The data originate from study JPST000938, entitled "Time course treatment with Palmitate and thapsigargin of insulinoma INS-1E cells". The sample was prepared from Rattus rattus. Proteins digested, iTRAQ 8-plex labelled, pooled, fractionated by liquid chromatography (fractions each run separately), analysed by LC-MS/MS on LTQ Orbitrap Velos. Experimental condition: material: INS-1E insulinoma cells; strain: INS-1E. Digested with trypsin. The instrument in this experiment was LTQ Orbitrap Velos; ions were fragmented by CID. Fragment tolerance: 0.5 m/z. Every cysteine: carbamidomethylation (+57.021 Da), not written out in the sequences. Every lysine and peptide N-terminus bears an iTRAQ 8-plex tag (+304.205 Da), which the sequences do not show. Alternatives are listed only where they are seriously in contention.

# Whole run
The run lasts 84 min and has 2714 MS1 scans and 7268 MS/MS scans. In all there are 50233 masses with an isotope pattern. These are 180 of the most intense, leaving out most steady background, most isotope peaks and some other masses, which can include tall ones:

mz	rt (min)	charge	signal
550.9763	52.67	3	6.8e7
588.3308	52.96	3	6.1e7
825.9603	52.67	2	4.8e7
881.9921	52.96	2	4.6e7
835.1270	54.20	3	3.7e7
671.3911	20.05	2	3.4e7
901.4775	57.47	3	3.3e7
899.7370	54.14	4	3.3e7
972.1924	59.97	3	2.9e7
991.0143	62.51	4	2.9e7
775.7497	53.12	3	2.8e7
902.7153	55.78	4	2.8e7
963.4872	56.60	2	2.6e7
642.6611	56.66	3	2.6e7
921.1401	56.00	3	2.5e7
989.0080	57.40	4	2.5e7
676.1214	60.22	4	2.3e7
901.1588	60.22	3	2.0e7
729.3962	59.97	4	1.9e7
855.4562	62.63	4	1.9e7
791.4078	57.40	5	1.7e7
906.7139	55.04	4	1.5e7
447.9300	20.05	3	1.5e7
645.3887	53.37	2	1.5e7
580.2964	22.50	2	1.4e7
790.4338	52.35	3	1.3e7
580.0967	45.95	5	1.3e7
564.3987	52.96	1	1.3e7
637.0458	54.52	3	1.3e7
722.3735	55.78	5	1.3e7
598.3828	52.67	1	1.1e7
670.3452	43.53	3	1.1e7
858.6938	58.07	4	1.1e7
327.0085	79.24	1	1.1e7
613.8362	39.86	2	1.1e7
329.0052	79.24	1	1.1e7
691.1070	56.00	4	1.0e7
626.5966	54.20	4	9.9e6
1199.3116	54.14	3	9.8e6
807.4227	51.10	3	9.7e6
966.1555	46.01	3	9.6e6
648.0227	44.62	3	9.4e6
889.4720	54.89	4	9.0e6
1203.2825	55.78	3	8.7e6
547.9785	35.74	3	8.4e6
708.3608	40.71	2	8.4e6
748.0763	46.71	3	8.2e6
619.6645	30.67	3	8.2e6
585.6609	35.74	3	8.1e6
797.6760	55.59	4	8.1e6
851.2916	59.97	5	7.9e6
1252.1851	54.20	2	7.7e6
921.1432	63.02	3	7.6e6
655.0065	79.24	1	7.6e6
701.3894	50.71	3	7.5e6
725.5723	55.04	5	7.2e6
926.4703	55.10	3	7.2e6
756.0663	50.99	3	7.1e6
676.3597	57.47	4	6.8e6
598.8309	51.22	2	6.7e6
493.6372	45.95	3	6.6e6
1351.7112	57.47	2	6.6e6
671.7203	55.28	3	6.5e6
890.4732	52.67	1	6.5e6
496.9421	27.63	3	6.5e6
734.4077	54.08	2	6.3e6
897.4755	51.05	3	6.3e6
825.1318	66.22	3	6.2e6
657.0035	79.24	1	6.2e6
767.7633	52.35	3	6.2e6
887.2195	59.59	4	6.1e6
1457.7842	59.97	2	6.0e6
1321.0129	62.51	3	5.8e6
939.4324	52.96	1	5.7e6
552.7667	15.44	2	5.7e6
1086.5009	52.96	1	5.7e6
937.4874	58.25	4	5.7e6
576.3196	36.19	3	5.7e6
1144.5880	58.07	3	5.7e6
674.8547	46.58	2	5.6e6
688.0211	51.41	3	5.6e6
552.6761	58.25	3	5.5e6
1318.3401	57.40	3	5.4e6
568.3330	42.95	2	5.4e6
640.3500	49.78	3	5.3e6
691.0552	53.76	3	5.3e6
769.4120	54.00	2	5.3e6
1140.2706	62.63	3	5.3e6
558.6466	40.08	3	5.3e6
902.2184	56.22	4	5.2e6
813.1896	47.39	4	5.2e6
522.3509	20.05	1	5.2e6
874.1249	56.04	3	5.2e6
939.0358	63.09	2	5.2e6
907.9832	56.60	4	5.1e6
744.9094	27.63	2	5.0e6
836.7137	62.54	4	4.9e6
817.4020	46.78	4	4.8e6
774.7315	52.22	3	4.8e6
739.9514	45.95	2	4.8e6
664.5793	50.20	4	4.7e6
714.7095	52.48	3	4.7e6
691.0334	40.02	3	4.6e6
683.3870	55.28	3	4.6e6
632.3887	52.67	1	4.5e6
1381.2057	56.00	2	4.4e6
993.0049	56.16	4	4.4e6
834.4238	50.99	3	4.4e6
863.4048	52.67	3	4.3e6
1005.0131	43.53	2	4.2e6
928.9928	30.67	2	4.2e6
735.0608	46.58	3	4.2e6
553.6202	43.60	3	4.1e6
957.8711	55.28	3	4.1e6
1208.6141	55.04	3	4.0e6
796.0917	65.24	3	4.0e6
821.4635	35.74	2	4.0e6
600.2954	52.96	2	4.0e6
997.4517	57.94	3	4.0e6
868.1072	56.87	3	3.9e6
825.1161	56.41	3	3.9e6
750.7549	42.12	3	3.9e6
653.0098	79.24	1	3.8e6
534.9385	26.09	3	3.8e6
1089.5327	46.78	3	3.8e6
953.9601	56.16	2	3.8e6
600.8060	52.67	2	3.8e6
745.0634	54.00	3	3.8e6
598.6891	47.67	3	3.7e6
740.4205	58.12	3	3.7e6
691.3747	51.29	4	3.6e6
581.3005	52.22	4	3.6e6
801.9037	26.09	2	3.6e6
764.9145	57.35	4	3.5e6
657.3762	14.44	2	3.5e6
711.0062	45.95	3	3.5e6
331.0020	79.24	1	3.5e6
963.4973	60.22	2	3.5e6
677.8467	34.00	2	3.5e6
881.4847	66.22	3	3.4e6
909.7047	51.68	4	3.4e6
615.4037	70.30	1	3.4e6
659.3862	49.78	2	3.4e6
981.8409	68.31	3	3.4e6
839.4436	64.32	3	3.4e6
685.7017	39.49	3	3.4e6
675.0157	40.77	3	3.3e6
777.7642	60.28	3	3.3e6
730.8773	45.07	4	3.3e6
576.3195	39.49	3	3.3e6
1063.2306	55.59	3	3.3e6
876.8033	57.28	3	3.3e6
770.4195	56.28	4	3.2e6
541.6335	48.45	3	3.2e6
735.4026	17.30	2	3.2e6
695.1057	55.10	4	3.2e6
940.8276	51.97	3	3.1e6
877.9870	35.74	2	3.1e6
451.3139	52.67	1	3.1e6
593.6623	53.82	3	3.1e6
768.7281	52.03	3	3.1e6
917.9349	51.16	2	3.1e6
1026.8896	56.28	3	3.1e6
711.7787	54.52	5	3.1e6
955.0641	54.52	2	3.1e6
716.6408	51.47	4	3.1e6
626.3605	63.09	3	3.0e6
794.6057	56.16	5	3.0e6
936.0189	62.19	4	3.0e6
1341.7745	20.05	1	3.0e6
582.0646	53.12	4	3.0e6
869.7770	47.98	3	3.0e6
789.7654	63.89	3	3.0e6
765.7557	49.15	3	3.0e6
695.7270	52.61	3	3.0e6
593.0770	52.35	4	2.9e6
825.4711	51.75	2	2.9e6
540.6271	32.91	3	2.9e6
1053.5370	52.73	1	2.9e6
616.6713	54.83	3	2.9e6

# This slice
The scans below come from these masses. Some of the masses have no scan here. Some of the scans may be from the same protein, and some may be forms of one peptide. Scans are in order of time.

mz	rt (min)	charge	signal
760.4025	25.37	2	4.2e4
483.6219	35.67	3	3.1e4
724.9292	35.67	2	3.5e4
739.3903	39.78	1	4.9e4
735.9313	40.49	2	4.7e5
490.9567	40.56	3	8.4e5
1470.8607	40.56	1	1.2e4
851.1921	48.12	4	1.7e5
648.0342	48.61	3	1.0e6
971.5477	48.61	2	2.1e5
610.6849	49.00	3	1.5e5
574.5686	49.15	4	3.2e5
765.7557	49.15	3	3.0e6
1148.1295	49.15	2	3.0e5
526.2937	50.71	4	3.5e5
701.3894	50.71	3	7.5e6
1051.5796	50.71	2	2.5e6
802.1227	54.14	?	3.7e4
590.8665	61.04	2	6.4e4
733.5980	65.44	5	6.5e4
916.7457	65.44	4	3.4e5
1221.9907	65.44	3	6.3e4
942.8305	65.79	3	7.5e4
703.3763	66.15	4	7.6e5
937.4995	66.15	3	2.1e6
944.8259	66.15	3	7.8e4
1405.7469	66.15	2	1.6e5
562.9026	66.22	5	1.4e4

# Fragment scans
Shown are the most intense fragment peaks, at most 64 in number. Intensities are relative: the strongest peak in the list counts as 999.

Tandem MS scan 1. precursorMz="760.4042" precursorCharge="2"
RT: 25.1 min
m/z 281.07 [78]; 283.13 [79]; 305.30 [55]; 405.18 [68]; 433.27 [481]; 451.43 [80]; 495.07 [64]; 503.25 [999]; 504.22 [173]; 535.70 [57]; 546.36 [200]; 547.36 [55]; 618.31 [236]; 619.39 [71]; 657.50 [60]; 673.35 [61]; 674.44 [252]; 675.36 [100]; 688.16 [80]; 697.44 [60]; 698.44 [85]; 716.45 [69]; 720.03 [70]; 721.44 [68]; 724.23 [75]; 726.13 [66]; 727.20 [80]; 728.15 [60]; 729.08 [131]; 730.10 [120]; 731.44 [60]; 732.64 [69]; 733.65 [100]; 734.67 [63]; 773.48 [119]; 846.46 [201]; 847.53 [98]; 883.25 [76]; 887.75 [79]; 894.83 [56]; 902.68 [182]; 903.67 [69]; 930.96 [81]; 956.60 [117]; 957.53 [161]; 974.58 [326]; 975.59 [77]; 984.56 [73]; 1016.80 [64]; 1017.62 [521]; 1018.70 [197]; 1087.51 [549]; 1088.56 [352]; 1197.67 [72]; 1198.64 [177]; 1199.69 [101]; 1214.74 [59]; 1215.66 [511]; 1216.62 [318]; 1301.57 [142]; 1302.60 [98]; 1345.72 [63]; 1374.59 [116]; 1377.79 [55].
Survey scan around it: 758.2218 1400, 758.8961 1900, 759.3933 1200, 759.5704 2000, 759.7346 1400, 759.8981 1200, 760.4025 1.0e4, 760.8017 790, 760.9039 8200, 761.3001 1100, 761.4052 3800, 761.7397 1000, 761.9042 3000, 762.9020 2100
Ions assigned: 405.18 is a1, 433.27 is b1, 503.25 is y4, 504.22 is y4 isotope, 546.36 is b2, 547.36 is b2 isotope, 618.31 is y5, 619.39 is y5 isotope, 657.50 is b3-NH3, 674.44 is b3, 675.36 is b3 isotope, 773.48 is b4, 846.46 is y7, 847.53 is y7 isotope, 902.68 is b5, 903.67 is b5 isotope, 974.58 is y8, 975.59 is y8 isotope, 1017.62 is b6, 1018.70 is b6 isotope, 1087.51 is y9, 1198.64 is b8-H2O, 1199.69 is b8-H2O isotope, 1345.72 is b9
Proposed sequence: QLQVEDAQER
Certainty: confident, 99%

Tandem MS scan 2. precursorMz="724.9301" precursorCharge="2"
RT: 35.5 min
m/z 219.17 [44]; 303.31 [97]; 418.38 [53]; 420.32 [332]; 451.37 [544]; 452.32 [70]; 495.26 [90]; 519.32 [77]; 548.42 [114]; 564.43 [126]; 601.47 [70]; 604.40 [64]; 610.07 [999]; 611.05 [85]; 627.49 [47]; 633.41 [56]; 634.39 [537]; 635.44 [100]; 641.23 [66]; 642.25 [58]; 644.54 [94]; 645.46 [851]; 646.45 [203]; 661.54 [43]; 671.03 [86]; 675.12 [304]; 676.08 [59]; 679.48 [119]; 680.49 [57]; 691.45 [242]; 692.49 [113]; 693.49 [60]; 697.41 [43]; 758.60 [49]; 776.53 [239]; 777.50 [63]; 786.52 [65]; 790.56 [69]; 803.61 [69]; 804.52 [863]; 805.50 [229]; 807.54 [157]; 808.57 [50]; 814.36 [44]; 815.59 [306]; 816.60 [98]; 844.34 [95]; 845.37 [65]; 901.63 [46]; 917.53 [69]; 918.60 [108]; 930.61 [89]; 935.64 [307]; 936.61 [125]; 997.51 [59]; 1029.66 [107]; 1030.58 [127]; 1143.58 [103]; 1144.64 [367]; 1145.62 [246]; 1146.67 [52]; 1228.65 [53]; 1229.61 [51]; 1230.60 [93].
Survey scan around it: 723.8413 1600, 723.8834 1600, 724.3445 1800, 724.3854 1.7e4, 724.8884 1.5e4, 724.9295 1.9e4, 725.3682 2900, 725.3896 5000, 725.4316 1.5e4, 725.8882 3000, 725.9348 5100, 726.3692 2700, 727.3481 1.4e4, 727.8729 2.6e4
Ions assigned: 420.32 is b1, 451.37 is y1, 452.32 is y1 isotope, 519.32 is b2, 548.42 is y2, 627.49 is y3-H2O, 634.39 is b3, 635.44 is b3 isotope, 645.46 is y3, 646.45 is y3 isotope, 691.45 is b4, 692.49 is b4 isotope, 758.60 is y4, 776.53 is a5, 786.52 is b5-H2O, 804.52 is b5, 805.50 is b5 isotope, 815.59 is y5, 816.60 is y5 isotope, 901.63 is b6, 930.61 is y6, 1029.66 is y7
Proposed sequence: DVDGLPPK
Certainty: confident, 99%

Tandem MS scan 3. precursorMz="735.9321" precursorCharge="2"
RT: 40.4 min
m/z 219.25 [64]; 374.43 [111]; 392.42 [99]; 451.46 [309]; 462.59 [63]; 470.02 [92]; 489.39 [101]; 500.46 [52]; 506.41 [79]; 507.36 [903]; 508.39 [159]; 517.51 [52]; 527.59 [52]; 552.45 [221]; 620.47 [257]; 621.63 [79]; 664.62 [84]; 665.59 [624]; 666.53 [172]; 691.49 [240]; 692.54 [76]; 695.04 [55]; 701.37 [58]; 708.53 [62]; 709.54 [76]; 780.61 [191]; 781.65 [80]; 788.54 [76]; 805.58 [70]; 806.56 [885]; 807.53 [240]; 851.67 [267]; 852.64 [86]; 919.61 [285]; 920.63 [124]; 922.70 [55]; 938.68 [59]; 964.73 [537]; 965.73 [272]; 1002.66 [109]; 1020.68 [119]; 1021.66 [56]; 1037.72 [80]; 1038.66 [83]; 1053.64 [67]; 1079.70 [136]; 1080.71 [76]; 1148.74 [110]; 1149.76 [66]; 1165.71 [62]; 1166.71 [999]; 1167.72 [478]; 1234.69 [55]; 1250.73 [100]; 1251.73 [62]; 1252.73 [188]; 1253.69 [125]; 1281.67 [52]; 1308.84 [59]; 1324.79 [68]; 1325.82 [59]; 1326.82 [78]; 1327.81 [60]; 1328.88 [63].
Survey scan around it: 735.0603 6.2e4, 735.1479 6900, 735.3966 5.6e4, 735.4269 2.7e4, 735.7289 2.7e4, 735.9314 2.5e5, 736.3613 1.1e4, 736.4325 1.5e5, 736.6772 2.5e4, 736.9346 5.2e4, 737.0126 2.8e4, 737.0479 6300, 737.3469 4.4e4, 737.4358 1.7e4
Ions assigned: 392.42 is b1, 451.46 is y1, 489.39 is b2-H2O, 507.36 is b2, 508.39 is b2 isotope, 552.45 is y2, 620.47 is b3, 621.63 is b3 isotope, 665.59 is y3, 666.53 is y3 isotope, 691.49 is b4, 692.54 is b4 isotope, 780.61 is y4, 781.65 is y4 isotope, 788.54 is b5-H2O, 806.56 is b5, 807.53 is b5 isotope, 851.67 is y5, 852.64 is y5 isotope, 919.61 is b6, 920.63 is b6 isotope, 964.73 is y6, 965.73 is y6 isotope, 1002.66 is b7-H2O, 1020.68 is b7, 1021.66 is b7 isotope, 1079.70 is y7, 1080.71 is y7 isotope
Proposed sequence: SDLADITK
Certainty: confident, 99%

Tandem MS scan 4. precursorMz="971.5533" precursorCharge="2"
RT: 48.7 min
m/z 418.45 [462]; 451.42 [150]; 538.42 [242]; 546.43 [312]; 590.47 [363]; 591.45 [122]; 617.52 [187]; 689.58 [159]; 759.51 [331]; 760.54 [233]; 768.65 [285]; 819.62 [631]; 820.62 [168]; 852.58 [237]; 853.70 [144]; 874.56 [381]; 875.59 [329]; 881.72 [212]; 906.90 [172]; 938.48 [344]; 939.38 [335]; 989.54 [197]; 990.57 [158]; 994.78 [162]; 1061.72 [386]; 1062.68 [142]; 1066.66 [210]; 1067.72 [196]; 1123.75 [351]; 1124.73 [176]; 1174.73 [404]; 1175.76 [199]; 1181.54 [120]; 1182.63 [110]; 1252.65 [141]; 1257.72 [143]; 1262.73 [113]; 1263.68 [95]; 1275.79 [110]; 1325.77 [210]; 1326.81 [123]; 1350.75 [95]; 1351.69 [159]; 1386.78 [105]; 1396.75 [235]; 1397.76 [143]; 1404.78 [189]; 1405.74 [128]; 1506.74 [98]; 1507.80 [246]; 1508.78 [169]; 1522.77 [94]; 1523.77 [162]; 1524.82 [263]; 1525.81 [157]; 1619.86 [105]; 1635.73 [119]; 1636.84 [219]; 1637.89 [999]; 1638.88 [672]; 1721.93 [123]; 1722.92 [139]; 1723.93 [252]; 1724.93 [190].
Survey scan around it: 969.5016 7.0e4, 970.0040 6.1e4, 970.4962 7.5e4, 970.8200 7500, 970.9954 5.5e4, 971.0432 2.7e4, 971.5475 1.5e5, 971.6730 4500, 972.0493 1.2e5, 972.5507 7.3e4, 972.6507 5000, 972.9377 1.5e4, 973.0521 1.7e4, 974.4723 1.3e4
Ions assigned: 418.45 is b1, 451.42 is y1, 538.42 is y2, 546.43 is b2, 617.52 is b3, 768.65 is y4, 819.62 is b5, 820.62 is b5 isotope, 881.72 is y5, 994.78 is y6, 1061.72 is b7, 1062.68 is b7 isotope, 1123.75 is y7, 1124.73 is y7 isotope, 1174.73 is b8, 1175.76 is b8 isotope, 1257.72 is b9-H2O, 1275.79 is b9, 1325.77 is y9, 1326.81 is y9 isotope, 1386.78 is b10-H2O, 1396.75 is y10, 1397.76 is y10 isotope, 1404.78 is b10, 1405.74 is b10 isotope, 1507.80 is y11-NH3, 1508.78 is y11-NH3 isotope, 1524.82 is y11, 1525.81 is y11 isotope
Proposed sequence: LQASDELLTESK
Certainty: confident, 99%

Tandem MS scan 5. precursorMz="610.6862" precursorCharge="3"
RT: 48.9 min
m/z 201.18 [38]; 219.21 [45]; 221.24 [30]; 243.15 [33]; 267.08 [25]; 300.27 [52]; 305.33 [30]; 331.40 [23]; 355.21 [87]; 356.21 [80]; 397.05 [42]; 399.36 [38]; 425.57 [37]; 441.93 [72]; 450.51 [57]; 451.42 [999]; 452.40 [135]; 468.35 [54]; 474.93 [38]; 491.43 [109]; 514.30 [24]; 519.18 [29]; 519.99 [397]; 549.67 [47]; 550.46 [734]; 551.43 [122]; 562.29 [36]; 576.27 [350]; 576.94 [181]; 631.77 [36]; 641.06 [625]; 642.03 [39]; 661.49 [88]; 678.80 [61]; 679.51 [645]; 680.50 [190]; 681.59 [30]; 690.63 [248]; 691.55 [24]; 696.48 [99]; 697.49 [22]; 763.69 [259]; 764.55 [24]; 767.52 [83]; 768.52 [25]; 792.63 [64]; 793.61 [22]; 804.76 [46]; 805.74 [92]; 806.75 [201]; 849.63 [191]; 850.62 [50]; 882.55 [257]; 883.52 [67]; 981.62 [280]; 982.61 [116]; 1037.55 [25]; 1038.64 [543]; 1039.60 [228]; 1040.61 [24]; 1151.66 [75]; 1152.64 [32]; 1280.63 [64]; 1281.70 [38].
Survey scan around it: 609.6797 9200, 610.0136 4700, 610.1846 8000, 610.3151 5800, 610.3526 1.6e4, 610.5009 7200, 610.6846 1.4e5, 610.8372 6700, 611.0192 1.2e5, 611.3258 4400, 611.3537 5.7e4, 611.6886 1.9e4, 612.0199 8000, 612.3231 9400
Ions assigned: 425.57 is y5²⁺, 441.93 is b5²⁺, 451.42 is y1, 452.40 is y1 isotope, 468.35 is b1, 474.93 is y6²⁺, 491.43 is b6²⁺, 519.99 is b7²⁺, 550.46 is y2, 551.43 is y2 isotope, 576.27 is b8²⁺, 641.06 is b9²⁺, 661.49 is y3-H2O, 679.51 is y3, 680.50 is y3 isotope, 690.63 is b10²⁺, 696.48 is b3, 697.49 is b3 isotope, 767.52 is b4, 768.52 is b4 isotope, 792.63 is y4, 793.61 is y4 isotope, 849.63 is y5, 850.62 is y5 isotope, 882.55 is b5, 883.52 is b5 isotope, 981.62 is b6, 982.61 is b6 isotope, 1038.64 is b7, 1039.60 is b7 isotope, 1151.66 is b8, 1152.64 is b8 isotope, 1280.63 is b9, 1281.70 is b9 isotope
Proposed sequence: YEVADVGIEVK
Certainty: confident, 99%

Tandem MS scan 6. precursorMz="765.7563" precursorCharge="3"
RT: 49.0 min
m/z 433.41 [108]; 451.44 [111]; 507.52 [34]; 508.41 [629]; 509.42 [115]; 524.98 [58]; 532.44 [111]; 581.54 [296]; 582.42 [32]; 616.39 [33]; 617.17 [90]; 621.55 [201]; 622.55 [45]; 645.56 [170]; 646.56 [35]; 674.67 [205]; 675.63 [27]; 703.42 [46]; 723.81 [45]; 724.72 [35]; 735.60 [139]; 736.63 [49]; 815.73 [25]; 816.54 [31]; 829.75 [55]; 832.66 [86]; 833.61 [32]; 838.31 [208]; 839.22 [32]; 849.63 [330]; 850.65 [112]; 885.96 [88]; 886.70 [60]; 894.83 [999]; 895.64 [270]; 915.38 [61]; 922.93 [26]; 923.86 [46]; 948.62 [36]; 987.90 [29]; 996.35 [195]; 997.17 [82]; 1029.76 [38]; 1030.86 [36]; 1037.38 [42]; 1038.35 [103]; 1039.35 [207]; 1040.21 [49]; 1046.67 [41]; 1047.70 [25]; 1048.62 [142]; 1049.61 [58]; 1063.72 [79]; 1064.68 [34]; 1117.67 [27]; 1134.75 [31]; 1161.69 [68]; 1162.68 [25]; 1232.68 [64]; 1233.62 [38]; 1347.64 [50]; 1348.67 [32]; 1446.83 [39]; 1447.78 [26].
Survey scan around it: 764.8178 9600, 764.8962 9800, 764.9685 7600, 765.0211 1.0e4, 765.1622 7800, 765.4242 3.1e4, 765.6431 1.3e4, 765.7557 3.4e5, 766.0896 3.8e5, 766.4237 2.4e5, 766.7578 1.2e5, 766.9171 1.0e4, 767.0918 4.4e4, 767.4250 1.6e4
Ions assigned: 433.41 is b1, 451.44 is y1, 508.41 is y2, 509.42 is y2 isotope, 532.44 is b2 or y7²⁺, 581.54 is b7²⁺, 617.17 is b8²⁺, 621.55 is y3, 622.55 is y3 isotope, 645.56 is b3, 646.56 is b3 isotope, 674.67 is b9²⁺, 735.60 is y4, 736.63 is y4 isotope, 832.66 is y5-NH3, 833.61 is y5-NH3 isotope, 838.31 is b12²⁺, 849.63 is y5, 850.65 is y5 isotope, 894.83 is b13²⁺, 948.62 is y6, 1046.67 is y7-NH3, 1047.70 is y7-NH3 isotope, 1048.62 is b6, 1049.61 is b6 isotope, 1063.72 is y7, 1064.68 is y7 isotope, 1134.75 is y8, 1161.69 is b7, 1162.68 is b7 isotope, 1232.68 is b8, 1233.62 is b8 isotope, 1446.83 is b10, 1447.78 is b10 isotope
Proposed sequence: QVIDCQLADVNNLGK
Certainty: confident, 99%

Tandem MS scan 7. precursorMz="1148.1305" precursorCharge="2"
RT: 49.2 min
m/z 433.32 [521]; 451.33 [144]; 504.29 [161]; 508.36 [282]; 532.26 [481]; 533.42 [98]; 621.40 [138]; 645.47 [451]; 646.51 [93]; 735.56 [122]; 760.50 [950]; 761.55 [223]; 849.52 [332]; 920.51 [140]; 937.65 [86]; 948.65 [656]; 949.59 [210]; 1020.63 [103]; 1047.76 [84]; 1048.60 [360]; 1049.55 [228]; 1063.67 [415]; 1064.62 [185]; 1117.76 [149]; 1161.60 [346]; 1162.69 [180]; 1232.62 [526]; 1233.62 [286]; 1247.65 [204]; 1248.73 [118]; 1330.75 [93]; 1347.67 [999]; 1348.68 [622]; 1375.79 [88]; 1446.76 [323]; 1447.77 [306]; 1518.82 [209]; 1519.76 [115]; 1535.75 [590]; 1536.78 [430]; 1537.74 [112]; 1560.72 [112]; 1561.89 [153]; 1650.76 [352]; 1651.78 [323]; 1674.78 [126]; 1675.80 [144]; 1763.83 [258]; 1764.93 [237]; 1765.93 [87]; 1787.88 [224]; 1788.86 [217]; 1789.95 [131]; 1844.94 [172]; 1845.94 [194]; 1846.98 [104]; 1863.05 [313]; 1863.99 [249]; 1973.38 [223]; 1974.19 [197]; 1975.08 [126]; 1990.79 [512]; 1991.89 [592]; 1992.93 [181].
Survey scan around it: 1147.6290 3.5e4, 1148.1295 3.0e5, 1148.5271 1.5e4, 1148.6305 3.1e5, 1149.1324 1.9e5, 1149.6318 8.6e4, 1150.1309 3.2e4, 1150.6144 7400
The same neutral mass as scan 6, in a different charge state and at about the same time. The peaks in common include that scan's b10, y1, y2, y3, y4, y5, y6 and y7.
Ions assigned: 433.32 is b1, 451.33 is y1, 504.29 is a2, 508.36 is y2, 532.26 is b2, 533.42 is b2 isotope, 621.40 is y3, 645.47 is b3, 646.51 is b3 isotope, 735.56 is y4, 760.50 is b4, 761.55 is b4 isotope, 849.52 is y5, 920.51 is b5, 948.65 is y6, 949.59 is y6 isotope, 1020.63 is a6, 1048.60 is b6, 1049.55 is b6 isotope, 1063.67 is y7, 1064.62 is y7 isotope, 1161.60 is b7, 1162.69 is b7 isotope, 1232.62 is b8, 1233.62 is b8 isotope, 1247.65 is y9, 1248.73 is y9 isotope, 1330.75 is b9-NH3, 1347.67 is b9, 1348.68 is b9 isotope, 1375.79 is y10, 1446.76 is b10, 1447.77 is b10 isotope, 1518.82 is y11-NH3, 1519.76 is y11-NH3 isotope, 1535.75 is y11, 1536.78 is y11 isotope, 1560.72 is b11, 1650.76 is y12, 1651.78 is y12 isotope, 1674.78 is b12, 1675.80 is b12 isotope, 1763.83 is y13, 1764.93 is y13 isotope, 1787.88 is b13, 1788.86 is b13 isotope, 1844.94 is b14, 1863.05 is y14, 1863.99 is y14 isotope
Proposed sequence: QVIDCQLADVNNLGK
Certainty: confident, 99%

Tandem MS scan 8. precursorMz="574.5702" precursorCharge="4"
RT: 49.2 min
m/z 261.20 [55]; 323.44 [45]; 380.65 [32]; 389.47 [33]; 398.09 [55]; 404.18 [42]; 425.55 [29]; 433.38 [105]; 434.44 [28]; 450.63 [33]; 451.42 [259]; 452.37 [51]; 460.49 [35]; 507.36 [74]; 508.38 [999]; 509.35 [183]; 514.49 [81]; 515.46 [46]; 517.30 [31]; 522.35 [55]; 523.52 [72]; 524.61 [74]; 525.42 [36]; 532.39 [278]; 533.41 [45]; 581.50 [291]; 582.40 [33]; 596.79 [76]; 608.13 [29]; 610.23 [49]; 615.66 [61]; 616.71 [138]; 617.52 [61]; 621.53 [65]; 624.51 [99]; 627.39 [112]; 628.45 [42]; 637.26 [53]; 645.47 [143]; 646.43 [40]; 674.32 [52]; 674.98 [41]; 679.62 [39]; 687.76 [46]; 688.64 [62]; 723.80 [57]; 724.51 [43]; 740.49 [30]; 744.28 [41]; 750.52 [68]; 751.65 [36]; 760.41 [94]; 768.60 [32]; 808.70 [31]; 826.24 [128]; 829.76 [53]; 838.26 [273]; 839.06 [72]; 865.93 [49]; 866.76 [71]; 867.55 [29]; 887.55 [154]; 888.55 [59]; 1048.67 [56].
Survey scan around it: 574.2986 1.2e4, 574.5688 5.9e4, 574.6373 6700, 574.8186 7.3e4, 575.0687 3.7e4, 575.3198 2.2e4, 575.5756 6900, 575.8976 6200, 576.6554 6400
Same neutral mass as scan 6, at another charge and at about the same time. Recurring here: that scan's b3, b6, b7²⁺, b8²⁺, b12²⁺, y1, y2 and y3.
Ions assigned: 433.38 is b1 or y1-H2O, 451.42 is y1, 452.37 is y1 isotope, 508.38 is y2, 509.35 is y2 isotope, 514.49 is b2-H2O, 532.39 is b2 or y7²⁺, 581.50 is b7²⁺, 616.71 is b8²⁺, 621.53 is y3, 624.51 is y9²⁺, 627.39 is b3-H2O, 645.47 is b3, 646.43 is b3 isotope, 688.64 is y10²⁺, 760.41 is b4, 768.60 is y11²⁺, 826.24 is y12²⁺, 838.26 is b12²⁺, 1048.67 is b6
Proposed sequence: QVIDCQLADVNNLGK
Certainty: confident, 99%

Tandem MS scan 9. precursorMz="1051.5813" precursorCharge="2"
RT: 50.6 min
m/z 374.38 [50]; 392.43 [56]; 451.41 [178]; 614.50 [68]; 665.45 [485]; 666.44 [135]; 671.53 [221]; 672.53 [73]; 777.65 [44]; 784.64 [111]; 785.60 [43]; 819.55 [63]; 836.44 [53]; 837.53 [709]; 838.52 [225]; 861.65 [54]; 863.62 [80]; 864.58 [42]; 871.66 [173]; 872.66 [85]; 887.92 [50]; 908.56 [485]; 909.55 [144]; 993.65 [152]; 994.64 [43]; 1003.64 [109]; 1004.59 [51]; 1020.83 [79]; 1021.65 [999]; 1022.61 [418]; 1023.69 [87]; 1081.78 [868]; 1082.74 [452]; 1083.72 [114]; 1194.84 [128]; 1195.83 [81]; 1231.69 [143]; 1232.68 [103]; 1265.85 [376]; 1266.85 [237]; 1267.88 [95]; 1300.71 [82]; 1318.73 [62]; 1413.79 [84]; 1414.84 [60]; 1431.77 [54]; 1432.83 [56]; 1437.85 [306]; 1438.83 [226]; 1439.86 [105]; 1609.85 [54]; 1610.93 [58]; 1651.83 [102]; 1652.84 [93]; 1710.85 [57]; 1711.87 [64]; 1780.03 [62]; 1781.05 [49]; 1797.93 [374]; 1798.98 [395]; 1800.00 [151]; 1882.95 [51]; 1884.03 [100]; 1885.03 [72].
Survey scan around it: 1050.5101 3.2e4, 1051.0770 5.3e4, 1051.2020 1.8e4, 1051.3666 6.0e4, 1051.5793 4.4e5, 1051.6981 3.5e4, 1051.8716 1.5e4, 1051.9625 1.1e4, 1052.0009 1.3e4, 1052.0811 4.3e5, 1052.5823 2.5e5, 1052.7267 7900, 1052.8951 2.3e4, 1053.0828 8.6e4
Ions assigned: 392.43 is b1, 451.41 is y1, 614.50 is y2, 665.45 is b4, 666.44 is b4 isotope, 671.53 is y3, 672.53 is y3 isotope, 784.64 is y4, 785.60 is y4 isotope, 819.55 is b6-H2O, 837.53 is b6, 838.52 is b6 isotope, 871.66 is y5, 872.66 is y5 isotope, 908.56 is b7, 909.55 is b7 isotope, 993.65 is a8, 1003.64 is b8-H2O, 1004.59 is b8-H2O isotope, 1021.65 is b8, 1022.61 is b8 isotope, 1081.78 is y7, 1082.74 is y7 isotope, 1194.84 is y8, 1195.83 is y8 isotope, 1231.69 is b10, 1232.68 is b10 isotope, 1265.85 is y9, 1266.85 is y9 isotope, 1300.71 is b11-H2O, 1318.73 is b11, 1413.79 is b12-H2O, 1414.84 is b12-H2O isotope, 1431.77 is b12, 1432.83 is b12 isotope, 1437.85 is y11, 1438.83 is y11 isotope, 1609.85 is y13, 1610.93 is y13 isotope, 1651.83 is b14, 1652.84 is b14 isotope
Proposed sequence: STGDGDALPLSLGYK
Certainty: confident, 99%

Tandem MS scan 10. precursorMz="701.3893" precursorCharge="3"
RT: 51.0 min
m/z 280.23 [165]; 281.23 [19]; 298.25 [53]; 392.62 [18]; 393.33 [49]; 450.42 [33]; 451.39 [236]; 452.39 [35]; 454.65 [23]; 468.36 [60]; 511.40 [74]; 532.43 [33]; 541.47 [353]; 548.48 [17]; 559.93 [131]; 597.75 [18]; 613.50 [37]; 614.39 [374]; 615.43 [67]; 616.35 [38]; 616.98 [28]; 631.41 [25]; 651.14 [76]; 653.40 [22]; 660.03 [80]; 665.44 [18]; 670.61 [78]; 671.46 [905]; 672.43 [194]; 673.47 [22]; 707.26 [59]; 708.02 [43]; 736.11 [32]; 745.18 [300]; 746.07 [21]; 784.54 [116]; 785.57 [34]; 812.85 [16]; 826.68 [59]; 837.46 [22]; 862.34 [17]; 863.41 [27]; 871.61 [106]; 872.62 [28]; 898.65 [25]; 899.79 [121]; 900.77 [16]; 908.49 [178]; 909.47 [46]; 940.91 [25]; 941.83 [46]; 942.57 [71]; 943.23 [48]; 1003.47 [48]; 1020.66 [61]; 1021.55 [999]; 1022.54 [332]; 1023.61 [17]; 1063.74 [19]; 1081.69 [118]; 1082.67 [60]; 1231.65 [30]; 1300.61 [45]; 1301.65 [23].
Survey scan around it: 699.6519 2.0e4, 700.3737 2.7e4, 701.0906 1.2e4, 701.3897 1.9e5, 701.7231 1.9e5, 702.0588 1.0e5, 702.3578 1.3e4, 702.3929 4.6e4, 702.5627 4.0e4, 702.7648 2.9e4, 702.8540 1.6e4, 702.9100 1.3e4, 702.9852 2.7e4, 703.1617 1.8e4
The same neutral mass as scan 9, at another charge and at about the same time. The peaks in common include scan 9's b8, b10, y1, y2, y3, y4, y5 and y7.
Ions assigned: 451.39 is y1, 452.39 is y1 isotope, 511.40 is b8²⁺, 541.47 is y7²⁺, 559.93 is b9²⁺, 614.39 is y2, 615.43 is y2 isotope, 653.40 is y3-H2O, 660.03 is b11²⁺, 665.44 is b4, 671.46 is y3, 672.43 is y3 isotope, 745.18 is b13²⁺, 784.54 is y4, 785.57 is y4 isotope, 826.68 is b14²⁺, 837.46 is b6, 871.61 is y5, 872.62 is y5 isotope, 908.49 is b7, 909.47 is b7 isotope, 1021.55 is b8, 1022.54 is b8 isotope, 1081.69 is y7, 1082.67 is y7 isotope, 1231.65 is b10
Proposed sequence: STGDGDALPLSLGYK
Certainty: confident, 99%

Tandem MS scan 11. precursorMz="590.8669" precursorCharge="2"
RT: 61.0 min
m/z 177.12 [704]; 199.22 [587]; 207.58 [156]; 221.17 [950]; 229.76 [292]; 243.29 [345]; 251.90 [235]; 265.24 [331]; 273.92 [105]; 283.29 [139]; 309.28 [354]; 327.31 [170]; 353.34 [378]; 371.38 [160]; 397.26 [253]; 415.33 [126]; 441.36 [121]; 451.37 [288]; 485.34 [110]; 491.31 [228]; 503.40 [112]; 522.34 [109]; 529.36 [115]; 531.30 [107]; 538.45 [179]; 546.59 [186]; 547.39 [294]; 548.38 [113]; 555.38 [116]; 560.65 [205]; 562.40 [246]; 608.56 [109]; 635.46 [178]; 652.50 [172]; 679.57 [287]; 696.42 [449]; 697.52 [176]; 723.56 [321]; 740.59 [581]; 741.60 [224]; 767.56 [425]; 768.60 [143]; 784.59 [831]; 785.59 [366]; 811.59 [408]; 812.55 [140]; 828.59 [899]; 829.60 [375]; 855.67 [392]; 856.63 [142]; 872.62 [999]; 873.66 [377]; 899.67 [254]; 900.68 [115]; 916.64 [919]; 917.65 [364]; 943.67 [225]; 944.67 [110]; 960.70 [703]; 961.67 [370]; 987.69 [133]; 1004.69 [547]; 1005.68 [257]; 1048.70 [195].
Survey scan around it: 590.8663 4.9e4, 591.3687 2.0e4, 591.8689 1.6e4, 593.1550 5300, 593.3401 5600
Ions assigned: no ion series assigned
Proposed sequence: no peptide assigned

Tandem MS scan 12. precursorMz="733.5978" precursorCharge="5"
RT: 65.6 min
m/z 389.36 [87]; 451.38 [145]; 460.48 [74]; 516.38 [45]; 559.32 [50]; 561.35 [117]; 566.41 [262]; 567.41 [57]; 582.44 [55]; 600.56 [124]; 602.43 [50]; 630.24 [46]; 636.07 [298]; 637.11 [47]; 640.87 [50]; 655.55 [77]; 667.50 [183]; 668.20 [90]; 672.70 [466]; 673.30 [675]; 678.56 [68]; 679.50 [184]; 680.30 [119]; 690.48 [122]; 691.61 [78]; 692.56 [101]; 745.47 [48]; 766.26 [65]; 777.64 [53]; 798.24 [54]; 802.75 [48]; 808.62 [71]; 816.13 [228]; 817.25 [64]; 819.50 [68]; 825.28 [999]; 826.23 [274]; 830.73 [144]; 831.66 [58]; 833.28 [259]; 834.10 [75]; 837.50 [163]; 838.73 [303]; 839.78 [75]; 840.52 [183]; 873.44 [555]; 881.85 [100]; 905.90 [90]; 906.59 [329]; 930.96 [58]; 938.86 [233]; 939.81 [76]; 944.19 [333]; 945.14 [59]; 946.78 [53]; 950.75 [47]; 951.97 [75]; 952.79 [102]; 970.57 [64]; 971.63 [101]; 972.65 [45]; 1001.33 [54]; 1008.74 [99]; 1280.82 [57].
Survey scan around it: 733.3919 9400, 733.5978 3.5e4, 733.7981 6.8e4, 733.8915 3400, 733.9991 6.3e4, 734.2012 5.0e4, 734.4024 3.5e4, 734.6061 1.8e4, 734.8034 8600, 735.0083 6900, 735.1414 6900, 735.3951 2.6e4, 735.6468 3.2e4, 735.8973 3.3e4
Ions assigned: 451.38 is y1, 566.41 is y2, 567.41 is y2 isotope, 600.56 is b8²⁺, 636.07 is b9²⁺, 679.50 is y3, 692.56 is b10²⁺, 808.62 is y4, 825.28 is y12²⁺, 838.73 is b12²⁺, 881.85 is y13²⁺, 938.86 is y14²⁺, 951.97 is b14²⁺, 971.63 is y5, 972.65 is y5 isotope, 1008.74 is b15²⁺, 1280.82 is y8
Proposed sequence: HLEGLSEEAIM[Dioxidation]ELNLPTGIPIVYELDK
Certainty: fairly confident, 85%
Not ruled out: other, doubtful, 15%

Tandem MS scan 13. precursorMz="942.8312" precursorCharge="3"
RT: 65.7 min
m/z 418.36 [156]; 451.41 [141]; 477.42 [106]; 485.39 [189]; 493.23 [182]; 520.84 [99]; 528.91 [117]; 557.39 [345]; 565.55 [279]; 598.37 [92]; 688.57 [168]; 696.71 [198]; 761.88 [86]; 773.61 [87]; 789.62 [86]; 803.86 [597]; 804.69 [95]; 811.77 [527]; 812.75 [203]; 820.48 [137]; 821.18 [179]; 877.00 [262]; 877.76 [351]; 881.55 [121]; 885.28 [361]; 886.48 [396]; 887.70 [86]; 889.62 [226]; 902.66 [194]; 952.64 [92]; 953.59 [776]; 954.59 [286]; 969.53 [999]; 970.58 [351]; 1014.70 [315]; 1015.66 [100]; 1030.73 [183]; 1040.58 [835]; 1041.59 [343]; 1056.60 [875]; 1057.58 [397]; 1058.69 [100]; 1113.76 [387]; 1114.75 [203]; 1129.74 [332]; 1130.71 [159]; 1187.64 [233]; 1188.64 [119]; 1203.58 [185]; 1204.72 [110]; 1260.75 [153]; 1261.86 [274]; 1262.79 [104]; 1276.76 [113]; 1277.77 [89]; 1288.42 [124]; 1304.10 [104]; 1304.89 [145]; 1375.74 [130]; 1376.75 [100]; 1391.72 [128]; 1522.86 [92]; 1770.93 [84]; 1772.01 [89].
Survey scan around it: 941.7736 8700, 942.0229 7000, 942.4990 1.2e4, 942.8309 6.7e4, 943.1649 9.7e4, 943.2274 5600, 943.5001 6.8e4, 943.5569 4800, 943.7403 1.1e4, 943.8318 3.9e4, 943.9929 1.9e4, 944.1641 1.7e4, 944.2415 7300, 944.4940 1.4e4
Ions assigned: 418.36 is b1, 451.41 is y1, 485.39 is y5²⁺, 528.91 is y6²⁺, 557.39 is b7²⁺, 598.37 is y2, 688.57 is b9²⁺, 761.88 is b10²⁺, 773.61 is b4, 803.86 is b11-H2O²⁺, 877.00 is b12-H2O²⁺, 886.48 is b12²⁺ or b5, 969.53 is y5, 970.58 is y5 isotope, 1014.70 is b6, 1015.66 is b6 isotope, 1056.60 is y6, 1057.58 is y6 isotope, 1113.76 is b7, 1114.75 is b7 isotope, 1203.58 is y7, 1204.72 is y7 isotope, 1260.75 is b8, 1375.74 is b9, 1376.75 is b9 isotope, 1522.86 is b10, 1770.93 is b12, 1772.01 is b12 isotope
Proposed sequence: ILQNIQVFDFTFSP[Oxidation]EEM[Oxidation]K
Certainty: leaning, 70%
Not ruled out: other, doubtful, 30%

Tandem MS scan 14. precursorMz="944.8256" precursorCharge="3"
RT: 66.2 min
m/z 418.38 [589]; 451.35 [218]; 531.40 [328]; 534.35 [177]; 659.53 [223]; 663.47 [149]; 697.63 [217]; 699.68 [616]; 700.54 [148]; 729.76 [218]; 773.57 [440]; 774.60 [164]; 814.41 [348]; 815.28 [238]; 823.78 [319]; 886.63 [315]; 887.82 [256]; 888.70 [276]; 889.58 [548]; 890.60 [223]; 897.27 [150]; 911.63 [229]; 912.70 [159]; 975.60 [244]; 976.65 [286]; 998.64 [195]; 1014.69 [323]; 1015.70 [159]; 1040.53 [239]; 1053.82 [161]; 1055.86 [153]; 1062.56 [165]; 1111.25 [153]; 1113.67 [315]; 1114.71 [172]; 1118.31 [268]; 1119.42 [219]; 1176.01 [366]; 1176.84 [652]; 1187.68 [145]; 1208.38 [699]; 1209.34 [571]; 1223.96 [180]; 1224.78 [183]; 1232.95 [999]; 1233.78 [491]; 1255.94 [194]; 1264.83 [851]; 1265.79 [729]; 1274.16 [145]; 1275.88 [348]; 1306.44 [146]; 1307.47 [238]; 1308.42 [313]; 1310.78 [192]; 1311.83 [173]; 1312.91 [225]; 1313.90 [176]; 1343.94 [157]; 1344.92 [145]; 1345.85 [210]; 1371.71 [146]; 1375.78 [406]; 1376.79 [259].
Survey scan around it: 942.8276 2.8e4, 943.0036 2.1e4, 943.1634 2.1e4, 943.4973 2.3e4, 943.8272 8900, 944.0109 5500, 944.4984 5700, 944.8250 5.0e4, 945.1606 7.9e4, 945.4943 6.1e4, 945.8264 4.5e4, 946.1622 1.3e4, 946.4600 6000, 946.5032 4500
Ions assigned: no ion series assigned
Proposed sequence: unknown

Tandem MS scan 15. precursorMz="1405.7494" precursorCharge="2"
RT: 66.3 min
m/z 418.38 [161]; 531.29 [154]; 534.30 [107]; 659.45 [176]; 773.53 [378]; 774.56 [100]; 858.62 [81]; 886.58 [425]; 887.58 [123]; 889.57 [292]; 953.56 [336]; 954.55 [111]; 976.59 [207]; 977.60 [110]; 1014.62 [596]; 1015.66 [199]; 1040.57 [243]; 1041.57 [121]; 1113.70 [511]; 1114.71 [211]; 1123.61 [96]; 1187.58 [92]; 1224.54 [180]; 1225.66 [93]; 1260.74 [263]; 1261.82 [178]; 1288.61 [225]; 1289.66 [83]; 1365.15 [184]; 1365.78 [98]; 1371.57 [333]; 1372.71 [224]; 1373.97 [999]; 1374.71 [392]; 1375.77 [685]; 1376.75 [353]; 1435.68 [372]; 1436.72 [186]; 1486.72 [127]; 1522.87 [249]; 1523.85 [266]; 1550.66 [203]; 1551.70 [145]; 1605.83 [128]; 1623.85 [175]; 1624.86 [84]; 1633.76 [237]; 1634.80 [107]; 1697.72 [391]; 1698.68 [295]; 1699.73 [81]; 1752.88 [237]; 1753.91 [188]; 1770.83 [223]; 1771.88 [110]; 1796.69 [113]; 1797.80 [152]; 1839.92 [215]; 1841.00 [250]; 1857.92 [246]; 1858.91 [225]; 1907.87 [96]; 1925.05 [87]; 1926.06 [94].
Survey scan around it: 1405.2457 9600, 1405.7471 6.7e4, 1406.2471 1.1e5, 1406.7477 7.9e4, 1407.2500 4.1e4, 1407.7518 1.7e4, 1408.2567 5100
Ions assigned: 418.38 is b1, 531.29 is b2, 659.45 is b3, 773.53 is b4, 774.56 is b4 isotope, 858.62 is a5, 886.58 is b5, 887.58 is b5 isotope, 953.56 is y5, 954.55 is y5 isotope, 1014.62 is b6, 1015.66 is b6 isotope, 1040.57 is y6, 1041.57 is y6 isotope, 1113.70 is b7, 1114.71 is b7 isotope, 1187.58 is y7, 1260.74 is b8, 1261.82 is b8 isotope, 1288.61 is y8, 1289.66 is y8 isotope, 1375.77 is b9, 1376.75 is b9 isotope, 1435.68 is y9, 1436.72 is y9 isotope, 1522.87 is b10, 1523.85 is b10 isotope, 1550.66 is y10, 1551.70 is y10 isotope, 1605.83 is b11-H2O, 1623.85 is b11, 1624.86 is b11 isotope, 1697.72 is y11, 1698.68 is y11 isotope, 1752.88 is b12-H2O, 1770.83 is b12, 1771.88 is b12 isotope, 1839.92 is b13-H2O, 1857.92 is b13, 1858.91 is b13 isotope, 1907.87 is y13-NH3, 1925.05 is y13, 1926.06 is y13 isotope
Proposed sequence: ILQNIQVFDFTFSPEEM[Oxidation]K
Certainty: confident, 99%

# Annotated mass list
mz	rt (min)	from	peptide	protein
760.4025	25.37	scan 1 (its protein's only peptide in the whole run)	QLQVEDAQER	Shank3 (rests on one peptide)
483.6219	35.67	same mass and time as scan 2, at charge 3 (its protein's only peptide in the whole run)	DVDGLPPK	Strn4 (rests on one peptide)
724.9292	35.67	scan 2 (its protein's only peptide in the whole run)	DVDGLPPK	Strn4 (rests on one peptide)
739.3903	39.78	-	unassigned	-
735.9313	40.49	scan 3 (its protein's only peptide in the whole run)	SDLADITK	Nat8f4 (rests on one peptide)
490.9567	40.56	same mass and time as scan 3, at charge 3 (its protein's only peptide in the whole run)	SDLADITK	Nat8f4 (rests on one peptide)
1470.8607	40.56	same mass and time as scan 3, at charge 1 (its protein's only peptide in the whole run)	SDLADITK	Nat8f4 (rests on one peptide)
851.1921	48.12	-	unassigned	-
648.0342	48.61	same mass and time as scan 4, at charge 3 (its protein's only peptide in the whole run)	LQASDELLTESK	Rint1 (rests on one peptide)
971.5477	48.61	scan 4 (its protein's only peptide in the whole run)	LQASDELLTESK	Rint1 (rests on one peptide)
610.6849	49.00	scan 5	YEVADVGIEVK	Zfp800
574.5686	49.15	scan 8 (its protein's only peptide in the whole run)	QVIDCQLADVNNLGK	Lap3 (rests on one peptide)
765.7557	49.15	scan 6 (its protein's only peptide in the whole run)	QVIDCQLADVNNLGK	Lap3 (rests on one peptide)
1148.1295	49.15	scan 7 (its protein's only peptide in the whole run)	QVIDCQLADVNNLGK	Lap3 (rests on one peptide)
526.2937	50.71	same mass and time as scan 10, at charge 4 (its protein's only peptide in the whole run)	STGDGDALPLSLGYK	Mvd (rests on one peptide)
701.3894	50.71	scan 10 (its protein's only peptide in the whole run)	STGDGDALPLSLGYK	Mvd (rests on one peptide)
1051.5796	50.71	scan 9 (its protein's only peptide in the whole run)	STGDGDALPLSLGYK	Mvd (rests on one peptide)
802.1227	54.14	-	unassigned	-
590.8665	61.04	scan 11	unassigned	-
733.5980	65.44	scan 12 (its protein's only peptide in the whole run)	HLEGLSEEAIM[Dioxidation]ELNLPTGIPIVYELDK	Pgam1 (rests on one peptide)
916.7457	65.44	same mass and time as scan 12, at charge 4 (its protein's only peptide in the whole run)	HLEGLSEEAIM[Dioxidation]ELNLPTGIPIVYELDK	Pgam1 (rests on one peptide)
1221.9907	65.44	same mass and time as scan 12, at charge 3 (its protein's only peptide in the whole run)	HLEGLSEEAIM[Dioxidation]ELNLPTGIPIVYELDK	Pgam1 (rests on one peptide)
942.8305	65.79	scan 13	ILQNIQVFDFTFSP[Oxidation]EEM[Oxidation]K (uncertain)	Akr1a1, if the peptide is right
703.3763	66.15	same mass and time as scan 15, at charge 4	ILQNIQVFDFTFSPEEM[Oxidation]K	Akr1a1
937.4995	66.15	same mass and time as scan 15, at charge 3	ILQNIQVFDFTFSPEEM[Oxidation]K	Akr1a1
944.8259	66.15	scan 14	unassigned	-
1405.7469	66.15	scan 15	ILQNIQVFDFTFSPEEM[Oxidation]K	Akr1a1
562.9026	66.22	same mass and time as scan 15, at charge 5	ILQNIQVFDFTFSPEEM[Oxidation]K	Akr1a1